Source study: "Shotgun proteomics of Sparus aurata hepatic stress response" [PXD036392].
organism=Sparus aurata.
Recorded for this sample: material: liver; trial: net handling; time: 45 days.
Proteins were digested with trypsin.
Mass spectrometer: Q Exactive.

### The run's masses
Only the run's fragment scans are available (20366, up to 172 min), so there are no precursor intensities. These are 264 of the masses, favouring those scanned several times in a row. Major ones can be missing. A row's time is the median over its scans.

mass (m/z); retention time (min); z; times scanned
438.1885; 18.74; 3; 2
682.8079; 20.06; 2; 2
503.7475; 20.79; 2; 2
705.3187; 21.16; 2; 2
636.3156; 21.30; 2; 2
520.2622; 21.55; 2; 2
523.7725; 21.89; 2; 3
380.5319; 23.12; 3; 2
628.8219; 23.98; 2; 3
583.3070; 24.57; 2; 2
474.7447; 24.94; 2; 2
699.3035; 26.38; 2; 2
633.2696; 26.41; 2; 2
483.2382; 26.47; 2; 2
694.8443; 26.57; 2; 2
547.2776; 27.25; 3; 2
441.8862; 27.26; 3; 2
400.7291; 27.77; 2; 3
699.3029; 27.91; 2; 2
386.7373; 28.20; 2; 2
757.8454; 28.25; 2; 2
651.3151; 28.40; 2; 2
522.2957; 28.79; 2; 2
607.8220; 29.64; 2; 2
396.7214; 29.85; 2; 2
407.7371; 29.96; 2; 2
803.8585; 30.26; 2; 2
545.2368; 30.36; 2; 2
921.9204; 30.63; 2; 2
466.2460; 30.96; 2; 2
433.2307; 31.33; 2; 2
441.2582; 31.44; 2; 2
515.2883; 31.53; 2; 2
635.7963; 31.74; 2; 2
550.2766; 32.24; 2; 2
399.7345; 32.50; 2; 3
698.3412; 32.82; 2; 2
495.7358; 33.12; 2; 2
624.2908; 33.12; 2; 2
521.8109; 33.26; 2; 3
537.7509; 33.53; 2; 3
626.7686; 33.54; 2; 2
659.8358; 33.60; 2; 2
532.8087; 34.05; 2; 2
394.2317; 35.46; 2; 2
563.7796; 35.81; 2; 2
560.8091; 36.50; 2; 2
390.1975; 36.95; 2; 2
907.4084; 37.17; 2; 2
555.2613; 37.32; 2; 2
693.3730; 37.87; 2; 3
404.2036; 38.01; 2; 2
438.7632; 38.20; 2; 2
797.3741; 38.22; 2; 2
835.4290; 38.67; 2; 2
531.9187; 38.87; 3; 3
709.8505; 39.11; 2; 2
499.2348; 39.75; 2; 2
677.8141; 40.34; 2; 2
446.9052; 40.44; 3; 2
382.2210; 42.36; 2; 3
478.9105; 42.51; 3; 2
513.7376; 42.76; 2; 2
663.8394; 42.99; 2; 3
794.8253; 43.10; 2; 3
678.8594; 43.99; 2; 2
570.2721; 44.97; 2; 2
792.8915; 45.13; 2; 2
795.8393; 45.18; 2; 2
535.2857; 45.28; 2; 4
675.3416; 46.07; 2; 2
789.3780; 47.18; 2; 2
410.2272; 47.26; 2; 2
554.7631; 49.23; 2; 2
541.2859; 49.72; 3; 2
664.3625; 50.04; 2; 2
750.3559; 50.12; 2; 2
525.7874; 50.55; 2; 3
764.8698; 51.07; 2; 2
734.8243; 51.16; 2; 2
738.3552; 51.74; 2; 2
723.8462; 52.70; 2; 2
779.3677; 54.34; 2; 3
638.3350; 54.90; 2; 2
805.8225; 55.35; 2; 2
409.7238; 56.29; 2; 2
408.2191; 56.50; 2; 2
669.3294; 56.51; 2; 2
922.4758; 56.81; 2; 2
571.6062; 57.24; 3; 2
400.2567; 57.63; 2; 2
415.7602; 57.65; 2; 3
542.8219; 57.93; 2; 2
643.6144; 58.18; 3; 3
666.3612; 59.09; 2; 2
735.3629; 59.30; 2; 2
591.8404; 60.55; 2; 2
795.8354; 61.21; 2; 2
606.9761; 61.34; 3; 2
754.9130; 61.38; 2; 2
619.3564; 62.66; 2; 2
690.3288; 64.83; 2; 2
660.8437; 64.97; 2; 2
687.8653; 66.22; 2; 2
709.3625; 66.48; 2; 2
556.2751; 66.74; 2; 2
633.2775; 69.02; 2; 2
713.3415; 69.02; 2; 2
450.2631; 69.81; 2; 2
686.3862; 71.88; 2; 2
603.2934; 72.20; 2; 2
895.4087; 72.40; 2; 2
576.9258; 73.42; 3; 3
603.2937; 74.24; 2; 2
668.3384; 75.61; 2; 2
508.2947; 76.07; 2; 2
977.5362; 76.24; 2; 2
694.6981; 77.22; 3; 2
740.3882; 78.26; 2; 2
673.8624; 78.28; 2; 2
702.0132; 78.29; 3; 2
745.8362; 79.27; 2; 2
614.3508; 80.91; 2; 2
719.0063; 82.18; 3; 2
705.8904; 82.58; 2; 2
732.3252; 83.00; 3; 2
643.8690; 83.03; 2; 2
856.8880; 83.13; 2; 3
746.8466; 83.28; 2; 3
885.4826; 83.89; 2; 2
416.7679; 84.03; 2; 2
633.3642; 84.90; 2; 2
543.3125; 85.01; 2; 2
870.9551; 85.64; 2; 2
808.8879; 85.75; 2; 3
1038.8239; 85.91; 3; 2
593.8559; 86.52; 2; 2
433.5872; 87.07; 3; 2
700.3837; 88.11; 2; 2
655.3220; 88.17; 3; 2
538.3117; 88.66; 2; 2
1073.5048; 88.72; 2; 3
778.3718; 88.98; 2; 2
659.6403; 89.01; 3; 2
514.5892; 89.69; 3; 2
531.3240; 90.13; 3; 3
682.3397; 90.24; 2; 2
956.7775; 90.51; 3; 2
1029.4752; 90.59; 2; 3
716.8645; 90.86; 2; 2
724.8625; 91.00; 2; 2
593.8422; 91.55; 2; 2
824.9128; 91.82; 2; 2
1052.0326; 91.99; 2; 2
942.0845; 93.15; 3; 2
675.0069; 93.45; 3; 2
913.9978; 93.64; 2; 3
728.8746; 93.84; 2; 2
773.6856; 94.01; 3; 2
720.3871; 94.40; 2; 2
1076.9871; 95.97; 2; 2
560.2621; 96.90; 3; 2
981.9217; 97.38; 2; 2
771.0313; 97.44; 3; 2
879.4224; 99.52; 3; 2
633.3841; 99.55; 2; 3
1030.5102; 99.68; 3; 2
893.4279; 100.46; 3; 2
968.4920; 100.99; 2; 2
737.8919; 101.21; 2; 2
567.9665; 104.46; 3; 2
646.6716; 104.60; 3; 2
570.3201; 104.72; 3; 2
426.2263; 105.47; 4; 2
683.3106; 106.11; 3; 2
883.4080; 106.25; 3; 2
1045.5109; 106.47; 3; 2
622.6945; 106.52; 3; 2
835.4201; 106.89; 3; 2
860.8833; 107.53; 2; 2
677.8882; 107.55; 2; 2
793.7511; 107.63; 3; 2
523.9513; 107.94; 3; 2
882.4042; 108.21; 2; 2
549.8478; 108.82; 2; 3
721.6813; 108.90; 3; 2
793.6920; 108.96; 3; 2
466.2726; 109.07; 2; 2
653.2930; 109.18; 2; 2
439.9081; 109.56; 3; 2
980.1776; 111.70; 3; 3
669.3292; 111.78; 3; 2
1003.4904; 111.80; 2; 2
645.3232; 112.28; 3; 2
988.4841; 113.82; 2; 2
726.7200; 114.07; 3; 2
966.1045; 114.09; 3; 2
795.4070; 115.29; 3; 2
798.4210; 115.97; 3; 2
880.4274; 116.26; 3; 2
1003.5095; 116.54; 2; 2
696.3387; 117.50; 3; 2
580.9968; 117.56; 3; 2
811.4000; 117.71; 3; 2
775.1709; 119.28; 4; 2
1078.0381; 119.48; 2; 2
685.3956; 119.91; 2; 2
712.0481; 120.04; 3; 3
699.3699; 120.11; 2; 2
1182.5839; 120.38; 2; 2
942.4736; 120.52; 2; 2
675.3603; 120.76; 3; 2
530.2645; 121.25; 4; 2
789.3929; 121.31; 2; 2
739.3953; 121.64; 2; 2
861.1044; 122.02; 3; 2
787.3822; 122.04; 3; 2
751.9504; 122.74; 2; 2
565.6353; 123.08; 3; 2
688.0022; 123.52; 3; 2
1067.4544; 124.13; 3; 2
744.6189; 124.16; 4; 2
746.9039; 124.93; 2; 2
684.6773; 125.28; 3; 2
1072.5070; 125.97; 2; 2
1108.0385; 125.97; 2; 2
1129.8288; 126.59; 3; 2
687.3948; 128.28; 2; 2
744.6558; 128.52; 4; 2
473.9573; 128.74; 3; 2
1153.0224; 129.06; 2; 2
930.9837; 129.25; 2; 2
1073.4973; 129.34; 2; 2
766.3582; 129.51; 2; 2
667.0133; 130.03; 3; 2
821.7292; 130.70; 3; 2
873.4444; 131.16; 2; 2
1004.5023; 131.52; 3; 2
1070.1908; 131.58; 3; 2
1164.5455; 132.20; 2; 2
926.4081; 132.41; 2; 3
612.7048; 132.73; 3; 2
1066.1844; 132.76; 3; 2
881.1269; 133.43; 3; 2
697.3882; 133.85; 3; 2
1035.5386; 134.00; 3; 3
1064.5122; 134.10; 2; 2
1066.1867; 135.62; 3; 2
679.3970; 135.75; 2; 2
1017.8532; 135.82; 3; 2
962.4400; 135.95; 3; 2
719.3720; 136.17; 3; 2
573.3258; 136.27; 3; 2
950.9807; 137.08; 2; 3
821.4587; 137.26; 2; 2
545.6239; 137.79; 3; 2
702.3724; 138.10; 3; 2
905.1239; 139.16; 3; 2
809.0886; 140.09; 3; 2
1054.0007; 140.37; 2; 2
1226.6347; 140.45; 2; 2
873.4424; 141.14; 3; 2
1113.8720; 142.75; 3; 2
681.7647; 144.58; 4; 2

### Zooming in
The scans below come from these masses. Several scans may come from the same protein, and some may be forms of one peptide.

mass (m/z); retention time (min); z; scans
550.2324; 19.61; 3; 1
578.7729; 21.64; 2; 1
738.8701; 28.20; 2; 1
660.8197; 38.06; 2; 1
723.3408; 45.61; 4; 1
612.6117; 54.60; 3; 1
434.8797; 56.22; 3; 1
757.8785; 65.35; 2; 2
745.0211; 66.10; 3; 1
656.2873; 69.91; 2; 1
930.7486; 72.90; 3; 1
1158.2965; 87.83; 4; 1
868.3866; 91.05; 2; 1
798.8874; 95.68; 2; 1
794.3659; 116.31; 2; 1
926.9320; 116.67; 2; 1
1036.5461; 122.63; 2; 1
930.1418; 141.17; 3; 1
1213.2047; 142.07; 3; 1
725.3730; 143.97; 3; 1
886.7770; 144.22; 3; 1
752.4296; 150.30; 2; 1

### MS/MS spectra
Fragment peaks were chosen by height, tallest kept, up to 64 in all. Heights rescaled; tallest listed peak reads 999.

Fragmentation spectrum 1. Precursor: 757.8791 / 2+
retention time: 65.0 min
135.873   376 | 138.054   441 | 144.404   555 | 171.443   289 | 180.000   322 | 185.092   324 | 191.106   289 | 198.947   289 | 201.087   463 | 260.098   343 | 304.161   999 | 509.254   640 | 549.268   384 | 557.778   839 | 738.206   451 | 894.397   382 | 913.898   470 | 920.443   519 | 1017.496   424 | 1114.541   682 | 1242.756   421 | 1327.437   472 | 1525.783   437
Possible identities:
* AELSPPPQYIDER, 0.90
Labelled peaks:
y2: 304.161
y9++: 557.778
y9: 1114.541
y8++: 509.254
y7: 920.443
b2: 201.087
y8: 1017.496
y9-NH3++: 549.268
internal SP: 185.092

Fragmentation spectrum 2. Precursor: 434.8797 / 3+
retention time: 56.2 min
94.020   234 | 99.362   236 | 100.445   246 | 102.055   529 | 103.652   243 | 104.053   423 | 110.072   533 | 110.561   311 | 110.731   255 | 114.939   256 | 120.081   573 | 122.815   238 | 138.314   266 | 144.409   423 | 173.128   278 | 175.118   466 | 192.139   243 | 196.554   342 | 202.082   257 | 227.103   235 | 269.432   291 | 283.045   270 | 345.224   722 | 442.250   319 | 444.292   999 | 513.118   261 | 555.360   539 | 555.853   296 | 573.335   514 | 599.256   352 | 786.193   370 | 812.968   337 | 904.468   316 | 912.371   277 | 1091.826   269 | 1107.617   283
Possible identities:
* FHQDAMEVLGR, 0.99
Labelled peaks:
y4: 444.292
y3: 345.224
imm F: 120.081
imm H: 110.072
imm E: 102.055
y5: 573.335
y1: 175.118
imm M: 104.053
b5: 599.256

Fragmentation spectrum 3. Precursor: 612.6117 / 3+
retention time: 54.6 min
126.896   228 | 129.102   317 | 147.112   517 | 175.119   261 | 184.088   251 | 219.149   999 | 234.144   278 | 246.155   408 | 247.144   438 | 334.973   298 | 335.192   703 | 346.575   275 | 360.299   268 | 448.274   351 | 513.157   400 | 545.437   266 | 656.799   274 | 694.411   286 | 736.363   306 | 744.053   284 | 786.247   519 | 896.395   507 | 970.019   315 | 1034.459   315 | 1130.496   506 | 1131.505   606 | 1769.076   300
Possible identities:
* FVEGIC[Carbamidomethyl]PHC[Carbamidomethyl]TYPEAR, 0.90
Labelled peaks:
a2: 219.149
y9 M+1: 1131.505
y7: 896.395
y9: 1130.496
b2: 247.144
y2: 246.155
y6: 736.363
y1: 175.119

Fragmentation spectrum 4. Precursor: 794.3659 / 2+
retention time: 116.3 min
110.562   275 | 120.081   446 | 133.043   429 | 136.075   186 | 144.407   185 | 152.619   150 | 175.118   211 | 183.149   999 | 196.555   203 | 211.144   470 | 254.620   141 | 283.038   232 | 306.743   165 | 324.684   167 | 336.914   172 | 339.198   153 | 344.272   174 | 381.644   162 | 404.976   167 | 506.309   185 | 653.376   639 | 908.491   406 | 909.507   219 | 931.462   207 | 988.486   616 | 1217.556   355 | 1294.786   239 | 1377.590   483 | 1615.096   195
Possible identities:
* PLC[Carbamidomethyl]NDGYDFAFIR, 0.99
Labelled peaks:
a2: 183.149
y5: 653.376
y8: 988.486
y11: 1377.590
b2: 211.144
imm F: 120.081
imm C(cam): 133.043
y10: 1217.556
y1: 175.118
y7: 931.462
imm Y: 136.075
y4: 506.309

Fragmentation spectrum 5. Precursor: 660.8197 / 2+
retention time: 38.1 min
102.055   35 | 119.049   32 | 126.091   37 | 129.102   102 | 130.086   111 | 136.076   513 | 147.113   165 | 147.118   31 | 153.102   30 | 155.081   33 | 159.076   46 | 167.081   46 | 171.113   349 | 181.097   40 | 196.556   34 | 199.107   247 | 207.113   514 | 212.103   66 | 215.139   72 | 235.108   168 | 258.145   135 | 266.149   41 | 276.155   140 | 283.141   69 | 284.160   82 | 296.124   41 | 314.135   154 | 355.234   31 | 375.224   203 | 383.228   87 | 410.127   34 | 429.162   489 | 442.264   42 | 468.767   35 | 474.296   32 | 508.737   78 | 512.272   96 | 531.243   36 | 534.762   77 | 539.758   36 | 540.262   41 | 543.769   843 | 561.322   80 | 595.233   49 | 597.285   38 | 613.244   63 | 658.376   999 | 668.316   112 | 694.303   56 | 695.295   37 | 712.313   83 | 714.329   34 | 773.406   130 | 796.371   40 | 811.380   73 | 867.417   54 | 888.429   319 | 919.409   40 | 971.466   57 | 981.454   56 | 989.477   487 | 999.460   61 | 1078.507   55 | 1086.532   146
Possible identities:
* YAPTDDPSVVEK, 0.99
Labelled peaks:
y6: 658.376
y10++: 543.769
a2: 207.113
imm Y: 136.076
internal PTDD: 429.162
y9: 989.477
internal PT-CO: 171.113
y8: 888.429
internal PT: 199.107
y3: 375.224
b2: 235.108
y1: 147.113
internal PTD: 314.135
y10: 1086.532
y2: 276.155
y2-H2O: 258.145
y7: 773.406
y1-NH3: 130.086
y1-H2O: 129.102
internal PSVVE: 512.272
internal PSVV: 383.228
internal PSV: 284.160
y5: 561.322
y10-H2O++: 534.762
internal PTDDPS: 613.244
y9-H2O: 971.466
internal PTD-H2O: 296.124
internal PSV-H2O: 266.149
internal PT-H2O: 181.097
imm E: 102.055
y4: 474.296

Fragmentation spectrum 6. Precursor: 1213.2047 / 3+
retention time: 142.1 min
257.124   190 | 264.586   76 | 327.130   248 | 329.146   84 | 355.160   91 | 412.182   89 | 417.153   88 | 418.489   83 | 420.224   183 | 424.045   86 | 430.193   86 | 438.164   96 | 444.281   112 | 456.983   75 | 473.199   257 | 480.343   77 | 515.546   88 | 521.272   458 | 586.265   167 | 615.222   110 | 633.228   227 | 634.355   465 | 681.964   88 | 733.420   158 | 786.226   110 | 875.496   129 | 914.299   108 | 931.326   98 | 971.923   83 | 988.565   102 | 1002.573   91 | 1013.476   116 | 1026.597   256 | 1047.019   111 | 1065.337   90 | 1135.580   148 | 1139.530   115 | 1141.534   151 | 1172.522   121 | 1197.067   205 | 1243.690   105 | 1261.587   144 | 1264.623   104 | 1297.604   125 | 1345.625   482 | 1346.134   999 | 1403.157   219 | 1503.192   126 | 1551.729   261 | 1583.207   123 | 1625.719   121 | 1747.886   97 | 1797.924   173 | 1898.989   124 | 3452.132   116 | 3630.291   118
Possible identities:
* DTQQC[Carbamidomethyl]NSNPAEGDEGERVVSEAEMEAAVLTWSK, 0.90
Labelled peaks:
y25++ M+1: 1346.134
y25++: 1345.625
y5: 634.355
y4: 521.272
y14: 1551.729
b4: 473.199
b3-H2O: 327.130
b5: 633.228
y22++: 1197.067
internal QQ: 257.124
y3: 420.224
y6: 733.420
y10: 1135.580
y23++: 1261.587
y8: 875.496
y28++: 1503.192
y29++: 1583.207
b5-H2O: 615.222
y11: 1264.623
b8-NH3: 931.326
internal PAEG: 355.160
internal NPAE: 412.182
internal QQC[Carbamidomethyl]: 417.153

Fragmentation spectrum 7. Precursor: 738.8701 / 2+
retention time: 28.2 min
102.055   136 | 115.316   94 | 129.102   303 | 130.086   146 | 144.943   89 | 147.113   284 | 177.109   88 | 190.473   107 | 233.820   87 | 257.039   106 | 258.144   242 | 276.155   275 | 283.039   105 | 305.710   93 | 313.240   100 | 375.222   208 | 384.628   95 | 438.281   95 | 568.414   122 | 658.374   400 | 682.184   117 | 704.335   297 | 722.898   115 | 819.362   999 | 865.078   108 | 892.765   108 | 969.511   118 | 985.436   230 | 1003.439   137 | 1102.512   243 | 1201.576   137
Relative to scan 5, this peptide measures about 156.10 Da heavier. Shared peaks include scan 5's y1, y2, y3 and y6.
Possible identities:
* RYAPTDDPSVVEK, 0.99
Labelled peaks:
b7: 819.362
y6: 658.374
y1-H2O: 129.102
b6: 704.335
y1: 147.113
y2: 276.155
b10: 1102.512
y2-H2O: 258.144
b9-H2O: 985.436
y3: 375.222
y1-NH3: 130.086
b9: 1003.439
b11: 1201.576
imm E: 102.055

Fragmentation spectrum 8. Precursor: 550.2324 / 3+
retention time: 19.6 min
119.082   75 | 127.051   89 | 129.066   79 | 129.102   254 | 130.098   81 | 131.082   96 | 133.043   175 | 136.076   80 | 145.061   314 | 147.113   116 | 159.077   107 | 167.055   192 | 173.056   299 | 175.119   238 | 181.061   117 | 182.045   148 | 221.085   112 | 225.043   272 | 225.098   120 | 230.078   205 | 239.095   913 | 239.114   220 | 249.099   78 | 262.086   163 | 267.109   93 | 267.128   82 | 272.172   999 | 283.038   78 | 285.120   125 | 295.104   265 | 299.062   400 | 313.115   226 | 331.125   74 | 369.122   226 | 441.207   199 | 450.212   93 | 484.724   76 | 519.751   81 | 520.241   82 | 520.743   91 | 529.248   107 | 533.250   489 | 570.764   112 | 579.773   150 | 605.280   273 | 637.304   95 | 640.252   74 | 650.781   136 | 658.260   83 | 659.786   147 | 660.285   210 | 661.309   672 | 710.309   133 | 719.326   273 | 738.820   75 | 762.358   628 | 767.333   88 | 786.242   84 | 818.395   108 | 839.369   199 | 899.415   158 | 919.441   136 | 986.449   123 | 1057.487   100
Possible identities:
* N[Deamidated]GGTC[Carbamidomethyl]TASHTGAPTC[Carbamidomethyl]R, 0.99
Labelled peaks:
y6: 661.309
y7: 762.358
y4: 533.250
a2: 145.061
b2: 173.056
y1: 175.119
b4-H2O: 313.115
internal HT: 239.114
y12++ M+1: 660.285
b3: 230.078
y8-H2O++: 441.207
imm C(cam): 133.043
internal TC[Carbamidomethyl]: 262.086
y8: 899.415
y11++: 579.773
y12++: 659.786
y12-H2O++: 650.781
y13++: 710.309
y9: 986.449
internal SH: 225.098
y11-H2O++: 570.764
internal GT: 159.077
y10++: 529.248
y10: 1057.487
internal GT-CO: 131.082
y8++: 450.212
y10-H2O++ M+1: 520.743
y15++: 767.333
y10-H2O++: 520.241
y4++: 267.128
internal GA: 129.066
y9-H2O++: 484.724
y14++: 738.820
b4: 331.125

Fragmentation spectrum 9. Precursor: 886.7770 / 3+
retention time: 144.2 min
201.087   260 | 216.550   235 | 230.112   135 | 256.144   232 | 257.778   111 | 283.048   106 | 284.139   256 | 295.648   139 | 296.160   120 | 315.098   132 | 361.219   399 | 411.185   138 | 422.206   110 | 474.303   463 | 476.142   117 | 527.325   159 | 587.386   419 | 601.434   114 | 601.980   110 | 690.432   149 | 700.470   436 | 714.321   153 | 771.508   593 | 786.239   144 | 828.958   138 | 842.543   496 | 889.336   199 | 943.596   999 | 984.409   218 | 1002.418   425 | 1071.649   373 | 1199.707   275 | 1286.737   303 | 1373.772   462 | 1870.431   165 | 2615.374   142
Possible identities:
* EAIDC[Carbamidomethyl]GENLPWSSQQTAALLLSVR, 0.99
Labelled peaks:
y9: 943.596
y7: 771.508
y8: 842.543
y4: 474.303
y13: 1373.772
y6: 700.470
b9: 1002.418
y5: 587.386
y3: 361.219
y10: 1071.649
y12: 1286.737
y11: 1199.707
b2: 201.087
internal PW: 284.139
internal PW-CO: 256.144
b9-H2O: 984.409
b8: 889.336
y10-H2O++: 527.325
internal PWSSQQ: 714.321
b4-H2O: 411.185
y15++: 828.958
internal QT: 230.112
b3-H2O: 296.160

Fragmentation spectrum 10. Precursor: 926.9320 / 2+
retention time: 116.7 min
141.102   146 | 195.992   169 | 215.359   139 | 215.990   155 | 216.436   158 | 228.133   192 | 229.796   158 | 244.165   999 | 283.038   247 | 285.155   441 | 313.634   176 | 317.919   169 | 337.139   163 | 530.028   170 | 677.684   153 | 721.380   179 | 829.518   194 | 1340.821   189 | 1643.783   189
Possible identities:
* VQGLDDSQEFFDIDPK, 0.60
Labelled peaks:
y2: 244.165
b3: 285.155
b2: 228.133

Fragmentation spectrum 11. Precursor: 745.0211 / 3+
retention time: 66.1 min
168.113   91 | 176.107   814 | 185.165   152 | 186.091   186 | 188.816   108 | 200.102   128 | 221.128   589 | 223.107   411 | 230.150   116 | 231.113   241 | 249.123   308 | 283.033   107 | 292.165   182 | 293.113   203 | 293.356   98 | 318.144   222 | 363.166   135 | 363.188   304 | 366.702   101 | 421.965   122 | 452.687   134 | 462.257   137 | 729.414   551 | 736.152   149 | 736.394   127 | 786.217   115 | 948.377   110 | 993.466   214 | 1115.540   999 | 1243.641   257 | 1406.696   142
Possible identities:
* FTSYEQAYKPC[Carbamidomethyl]EPGLVSEK, 0.90
Labelled peaks:
y10: 1115.540
a2: 221.128
y7: 729.414
b2: 249.123
y3: 363.188
y11: 1243.641
b2-H2O: 231.113
b3-H2O: 318.144
internal YE: 293.113
internal YK: 292.165
y12: 1406.696
y4: 462.257
internal QAY: 363.166
internal QA: 200.102

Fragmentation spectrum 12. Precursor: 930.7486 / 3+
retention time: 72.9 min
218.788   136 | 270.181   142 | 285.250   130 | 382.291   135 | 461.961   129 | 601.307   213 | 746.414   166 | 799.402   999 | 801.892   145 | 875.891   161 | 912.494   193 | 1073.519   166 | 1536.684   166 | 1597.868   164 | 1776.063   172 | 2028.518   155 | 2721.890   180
Possible identities:
* AGINLC[Carbamidomethyl]SNNNGDC[Carbamidomethyl]SQLC[Carbamidomethyl]LPTSHTTR, 0.60
Labelled peaks:
y7: 799.402
y5: 601.307
y8: 912.494

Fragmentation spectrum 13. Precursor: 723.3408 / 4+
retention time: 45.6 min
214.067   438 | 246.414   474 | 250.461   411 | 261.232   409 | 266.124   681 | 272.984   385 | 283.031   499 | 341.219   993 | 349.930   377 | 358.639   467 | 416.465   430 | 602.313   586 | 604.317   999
Possible identities:
* HQPAAVPEPPQKDEDEEEYVSSSPPK, 0.60
Labelled peaks:
b6: 604.317
y3: 341.219
b2: 266.124
y6: 602.313

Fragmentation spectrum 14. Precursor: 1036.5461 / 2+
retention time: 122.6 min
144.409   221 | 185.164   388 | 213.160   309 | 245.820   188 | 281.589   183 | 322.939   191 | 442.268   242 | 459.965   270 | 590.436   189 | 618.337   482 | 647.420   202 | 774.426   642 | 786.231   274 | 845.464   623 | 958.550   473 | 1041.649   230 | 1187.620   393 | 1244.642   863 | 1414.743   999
Possible identities:
* VIESTQGLGNDLAGVMALQR, 0.90
Labelled peaks:
y14: 1414.743
y12: 1244.642
y7: 774.426
y8: 845.464
y5: 618.337
y9: 958.550
y11: 1187.620
a2: 185.164
b2: 213.160

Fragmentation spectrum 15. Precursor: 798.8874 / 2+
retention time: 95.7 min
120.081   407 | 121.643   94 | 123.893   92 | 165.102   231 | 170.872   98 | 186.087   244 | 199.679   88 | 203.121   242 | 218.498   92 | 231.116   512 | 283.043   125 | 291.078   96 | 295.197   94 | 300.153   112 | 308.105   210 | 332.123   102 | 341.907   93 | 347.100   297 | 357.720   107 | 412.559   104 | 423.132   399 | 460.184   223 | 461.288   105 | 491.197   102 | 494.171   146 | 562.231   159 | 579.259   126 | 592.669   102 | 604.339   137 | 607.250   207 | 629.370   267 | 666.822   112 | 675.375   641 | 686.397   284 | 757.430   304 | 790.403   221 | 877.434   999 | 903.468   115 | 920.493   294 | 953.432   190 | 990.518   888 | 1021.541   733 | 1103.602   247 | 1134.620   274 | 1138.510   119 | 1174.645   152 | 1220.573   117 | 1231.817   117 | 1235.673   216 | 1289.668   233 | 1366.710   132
Possible identities:
* FC[Carbamidomethyl]DALISDAGIATSR, 0.99
Labelled peaks:
y9: 877.434
y10: 990.518
y7: 675.375
imm F: 120.081
b3: 423.132
internal C[Carbamidomethyl]DA: 347.100
y11: 1103.602
y13: 1289.668
internal C[Carbamidomethyl]DAL: 460.184
y8: 790.403
b2: 308.105
b5: 607.250
y12: 1174.645
b4: 494.171
y6: 604.339
a5: 579.259
internal DAL: 300.153

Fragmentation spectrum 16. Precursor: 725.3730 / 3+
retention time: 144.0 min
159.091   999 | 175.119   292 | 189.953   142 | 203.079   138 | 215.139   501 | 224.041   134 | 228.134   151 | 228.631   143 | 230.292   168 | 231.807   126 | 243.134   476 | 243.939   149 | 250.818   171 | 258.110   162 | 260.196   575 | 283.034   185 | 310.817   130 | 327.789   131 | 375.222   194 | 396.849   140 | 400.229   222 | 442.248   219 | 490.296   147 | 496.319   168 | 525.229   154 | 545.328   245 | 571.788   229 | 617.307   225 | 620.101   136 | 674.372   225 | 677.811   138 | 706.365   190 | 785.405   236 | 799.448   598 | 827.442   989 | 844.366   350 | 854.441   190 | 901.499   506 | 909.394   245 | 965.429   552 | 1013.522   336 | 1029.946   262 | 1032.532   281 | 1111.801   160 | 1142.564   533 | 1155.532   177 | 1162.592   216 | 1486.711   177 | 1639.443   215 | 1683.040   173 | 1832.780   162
Possible identities:
* LREMSPLWEMVQEGIDLK, 0.99
Labelled peaks:
imm W: 159.091
b7: 827.442
a7: 799.448
y2: 260.196
b9: 1142.564
y8: 901.499
b8: 1013.522
y9: 1032.532
y5: 545.328
y7-NH3: 785.405
b9++: 571.788
y6: 674.372
b5: 617.307
y8-H2O++: 442.248
y3: 375.222
internal QE: 258.110
internal VQ: 228.134

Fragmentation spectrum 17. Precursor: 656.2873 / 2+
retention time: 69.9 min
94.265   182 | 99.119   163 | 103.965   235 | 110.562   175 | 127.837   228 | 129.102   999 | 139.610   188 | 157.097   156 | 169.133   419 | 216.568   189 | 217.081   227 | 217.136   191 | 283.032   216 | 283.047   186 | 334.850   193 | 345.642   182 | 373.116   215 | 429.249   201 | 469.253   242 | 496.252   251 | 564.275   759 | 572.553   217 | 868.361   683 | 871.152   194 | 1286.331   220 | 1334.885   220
Possible identities:
* GVDTAPC[Carbamidomethyl]DWYK, 0.90
Labelled peaks:
a2: 129.102
y6: 868.361
y3: 496.252
internal PC[Carbamidomethyl]D: 373.116
b2: 157.097

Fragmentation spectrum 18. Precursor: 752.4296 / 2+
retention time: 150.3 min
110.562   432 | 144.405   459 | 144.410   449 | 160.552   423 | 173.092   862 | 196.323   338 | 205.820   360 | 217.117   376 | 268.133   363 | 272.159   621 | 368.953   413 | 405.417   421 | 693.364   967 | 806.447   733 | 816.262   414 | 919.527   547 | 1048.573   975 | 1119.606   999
Possible identities:
* TAVLAELLNSLGFR, 0.99
Labelled peaks:
y10: 1119.606
y9: 1048.573
y6: 693.364
b2: 173.092
y7: 806.447
b3: 272.159
y8: 919.527

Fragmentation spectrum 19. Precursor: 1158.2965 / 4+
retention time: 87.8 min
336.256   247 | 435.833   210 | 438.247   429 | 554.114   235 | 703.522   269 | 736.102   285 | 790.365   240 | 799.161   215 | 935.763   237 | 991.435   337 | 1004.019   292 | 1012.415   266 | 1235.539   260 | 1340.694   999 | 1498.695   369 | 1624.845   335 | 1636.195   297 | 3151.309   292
Possible identities: no reliable match

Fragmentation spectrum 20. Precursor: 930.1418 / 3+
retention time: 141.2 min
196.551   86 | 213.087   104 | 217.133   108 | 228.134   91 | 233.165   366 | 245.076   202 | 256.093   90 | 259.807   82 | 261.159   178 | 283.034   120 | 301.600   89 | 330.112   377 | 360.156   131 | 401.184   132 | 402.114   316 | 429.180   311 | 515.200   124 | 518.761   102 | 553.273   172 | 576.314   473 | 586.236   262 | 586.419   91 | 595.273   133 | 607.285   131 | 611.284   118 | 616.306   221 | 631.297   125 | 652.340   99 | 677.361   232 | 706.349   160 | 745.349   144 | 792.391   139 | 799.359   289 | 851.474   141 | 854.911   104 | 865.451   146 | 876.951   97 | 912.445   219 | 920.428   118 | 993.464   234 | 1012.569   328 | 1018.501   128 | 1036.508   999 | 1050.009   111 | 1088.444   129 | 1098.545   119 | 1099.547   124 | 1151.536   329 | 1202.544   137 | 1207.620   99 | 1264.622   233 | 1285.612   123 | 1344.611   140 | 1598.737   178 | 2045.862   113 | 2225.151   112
Possible identities:
* VPNNNLAKPDFSNLLDPFDTPAFNK, 0.90
Labelled peaks:
y9: 1036.508
y5: 576.314
y10: 1151.536
y11: 1264.622
y6: 677.361
y2: 261.159
internal PNNNL: 553.273
b13++: 706.349
b8: 851.474
y7: 792.391
internal PDF: 360.156
y9-H2O: 1018.501
b20-NH3++: 1098.545
y15-NH3++: 854.911
y9++: 518.761
b6: 652.340
b16++: 876.951

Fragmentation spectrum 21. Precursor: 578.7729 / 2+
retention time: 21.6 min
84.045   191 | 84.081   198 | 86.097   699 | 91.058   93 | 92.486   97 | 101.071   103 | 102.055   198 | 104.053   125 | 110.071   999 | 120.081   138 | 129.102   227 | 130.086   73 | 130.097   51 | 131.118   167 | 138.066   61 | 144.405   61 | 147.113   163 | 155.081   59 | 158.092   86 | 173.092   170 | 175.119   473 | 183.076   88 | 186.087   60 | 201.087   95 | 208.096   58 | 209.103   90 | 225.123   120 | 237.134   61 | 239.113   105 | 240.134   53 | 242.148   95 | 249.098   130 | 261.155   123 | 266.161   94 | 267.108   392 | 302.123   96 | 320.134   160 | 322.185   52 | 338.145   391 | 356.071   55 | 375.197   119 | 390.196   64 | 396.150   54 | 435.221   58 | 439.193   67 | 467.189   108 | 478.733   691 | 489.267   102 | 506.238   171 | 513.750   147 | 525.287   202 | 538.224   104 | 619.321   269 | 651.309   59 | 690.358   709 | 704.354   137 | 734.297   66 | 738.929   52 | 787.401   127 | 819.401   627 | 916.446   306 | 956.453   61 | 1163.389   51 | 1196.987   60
Possible identities:
* AEHEALMAER, 0.99
Labelled peaks:
imm H: 110.071
y6: 690.358
imm L/I: 86.097
y8++: 478.733
y7: 819.401
y1: 175.119
internal EH: 267.108
b3: 338.145
y5: 619.321
imm E: 102.055
imm E-H2O: 84.045
y4: 506.238
a2: 173.092
b3-H2O: 320.134
internal EH-H2O: 249.098
imm M: 104.053
y3: 375.197
b4: 467.189
internal EH-CO: 239.113
b5: 538.224
b2: 201.087
b2-H2O: 183.076
y1-NH3: 158.092
a4: 439.193
y8: 956.453
b6: 651.309
internal EHE: 396.150

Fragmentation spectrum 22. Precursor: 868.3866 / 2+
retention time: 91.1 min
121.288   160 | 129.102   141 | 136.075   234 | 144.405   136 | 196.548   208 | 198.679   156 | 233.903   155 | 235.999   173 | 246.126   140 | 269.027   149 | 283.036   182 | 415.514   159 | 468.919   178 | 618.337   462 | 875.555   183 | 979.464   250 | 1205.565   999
Possible identities:
* GGAESEPETMEGLLC[Carbamidomethyl]R, 0.60
Labelled peaks:
y10: 1205.565
y5: 618.337
y8: 979.464

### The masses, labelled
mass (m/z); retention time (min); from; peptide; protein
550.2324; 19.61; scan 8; N[Deamidated]GGTC[Carbamidomethyl]TASHTGAPTC[Carbamidomethyl]R; LRP1
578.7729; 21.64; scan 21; AEHEALMAER; TARS1
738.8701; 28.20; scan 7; RYAPTDDPSVVEK; Glutathione peroxidase (K9US36)
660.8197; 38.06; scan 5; YAPTDDPSVVEK; Glutathione peroxidase (K9US36)
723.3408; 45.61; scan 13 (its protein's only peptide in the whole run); HQPAAVPEPPQKDEDEEEYVSSSPPK (uncertain); DAP, if the peptide is right (rests on one peptide)
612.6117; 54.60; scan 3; FVEGIC[Carbamidomethyl]PHC[Carbamidomethyl]TYPEAR; MARS1
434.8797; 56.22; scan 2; FHQDAMEVLGR; SPTBN2
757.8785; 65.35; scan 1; AELSPPPQYIDER; TARS1
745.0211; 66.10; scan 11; FTSYEQAYKPC[Carbamidomethyl]EPGLVSEK; SPTBN2
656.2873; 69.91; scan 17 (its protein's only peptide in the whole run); GVDTAPC[Carbamidomethyl]DWYK; COX6B1B (rests on one peptide)
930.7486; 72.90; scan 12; AGINLC[Carbamidomethyl]SNNNGDC[Carbamidomethyl]SQLC[Carbamidomethyl]LPTSHTTR (uncertain); LRP1, if the peptide is right
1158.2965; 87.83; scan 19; unknown; -
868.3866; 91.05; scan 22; GGAESEPETMEGLLC[Carbamidomethyl]R (uncertain); SPTBN2, if the peptide is right
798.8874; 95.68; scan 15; FC[Carbamidomethyl]DALISDAGIATSR; PYD and CARD domain containing (A0A671Y314)
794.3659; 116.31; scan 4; PLC[Carbamidomethyl]NDGYDFAFIR; Si:ch1073-126c3.2 (A0A671X3Y0)
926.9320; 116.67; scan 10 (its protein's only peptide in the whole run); VQGLDDSQEFFDIDPK (uncertain); FARP2, if the peptide is right (rests on one peptide)
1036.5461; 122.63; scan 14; VIESTQGLGNDLAGVMALQR; SPTBN2
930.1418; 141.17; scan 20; VPNNNLAKPDFSNLLDPFDTPAFNK; NRDC
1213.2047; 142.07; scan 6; DTQQC[Carbamidomethyl]NSNPAEGDEGERVVSEAEMEAAVLTWSK; MARS1
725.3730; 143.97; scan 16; LREMSPLWEMVQEGIDLK; NFS1
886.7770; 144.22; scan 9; EAIDC[Carbamidomethyl]GENLPWSSQQTAALLLSVR; Si:ch1073-126c3.2 (A0A671X3Y0)
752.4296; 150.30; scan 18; TAVLAELLNSLGFR; AGT

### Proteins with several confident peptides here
- Scans 1 and 21: 2 peptides of threonine--tRNA ligase (TARS1, A0A671XGP8). These scans cover residues 43-55 and 64-73 of its 722 residues.
- Scans 2, 11 and 14: 3 peptides of Spectrin beta chain (SPTBN2, A0A671YL93). These scans cover residues 580-598, 963-982 and 1795-1805 of its 2360 residues. Scan 22 may belong here too.
- Scans 3 and 6: 2 peptides of Methionine--tRNA ligase, cytoplasmic (MARS1, A0A671Y775). These scans cover residues 212-244 and 402-416 of its 931 residues.
- Scans 4 and 9: 2 peptides of Si:ch1073-126c3.2 (si:ch1073-126c3.2, A0A671X3Y0). These scans cover residues 85-108 and 154-166 of its 261 residues.
- Scans 5 and 7: 2 peptides of Glutathione peroxidase (K9US36). These scans cover residues 152-164 of its 170 residues.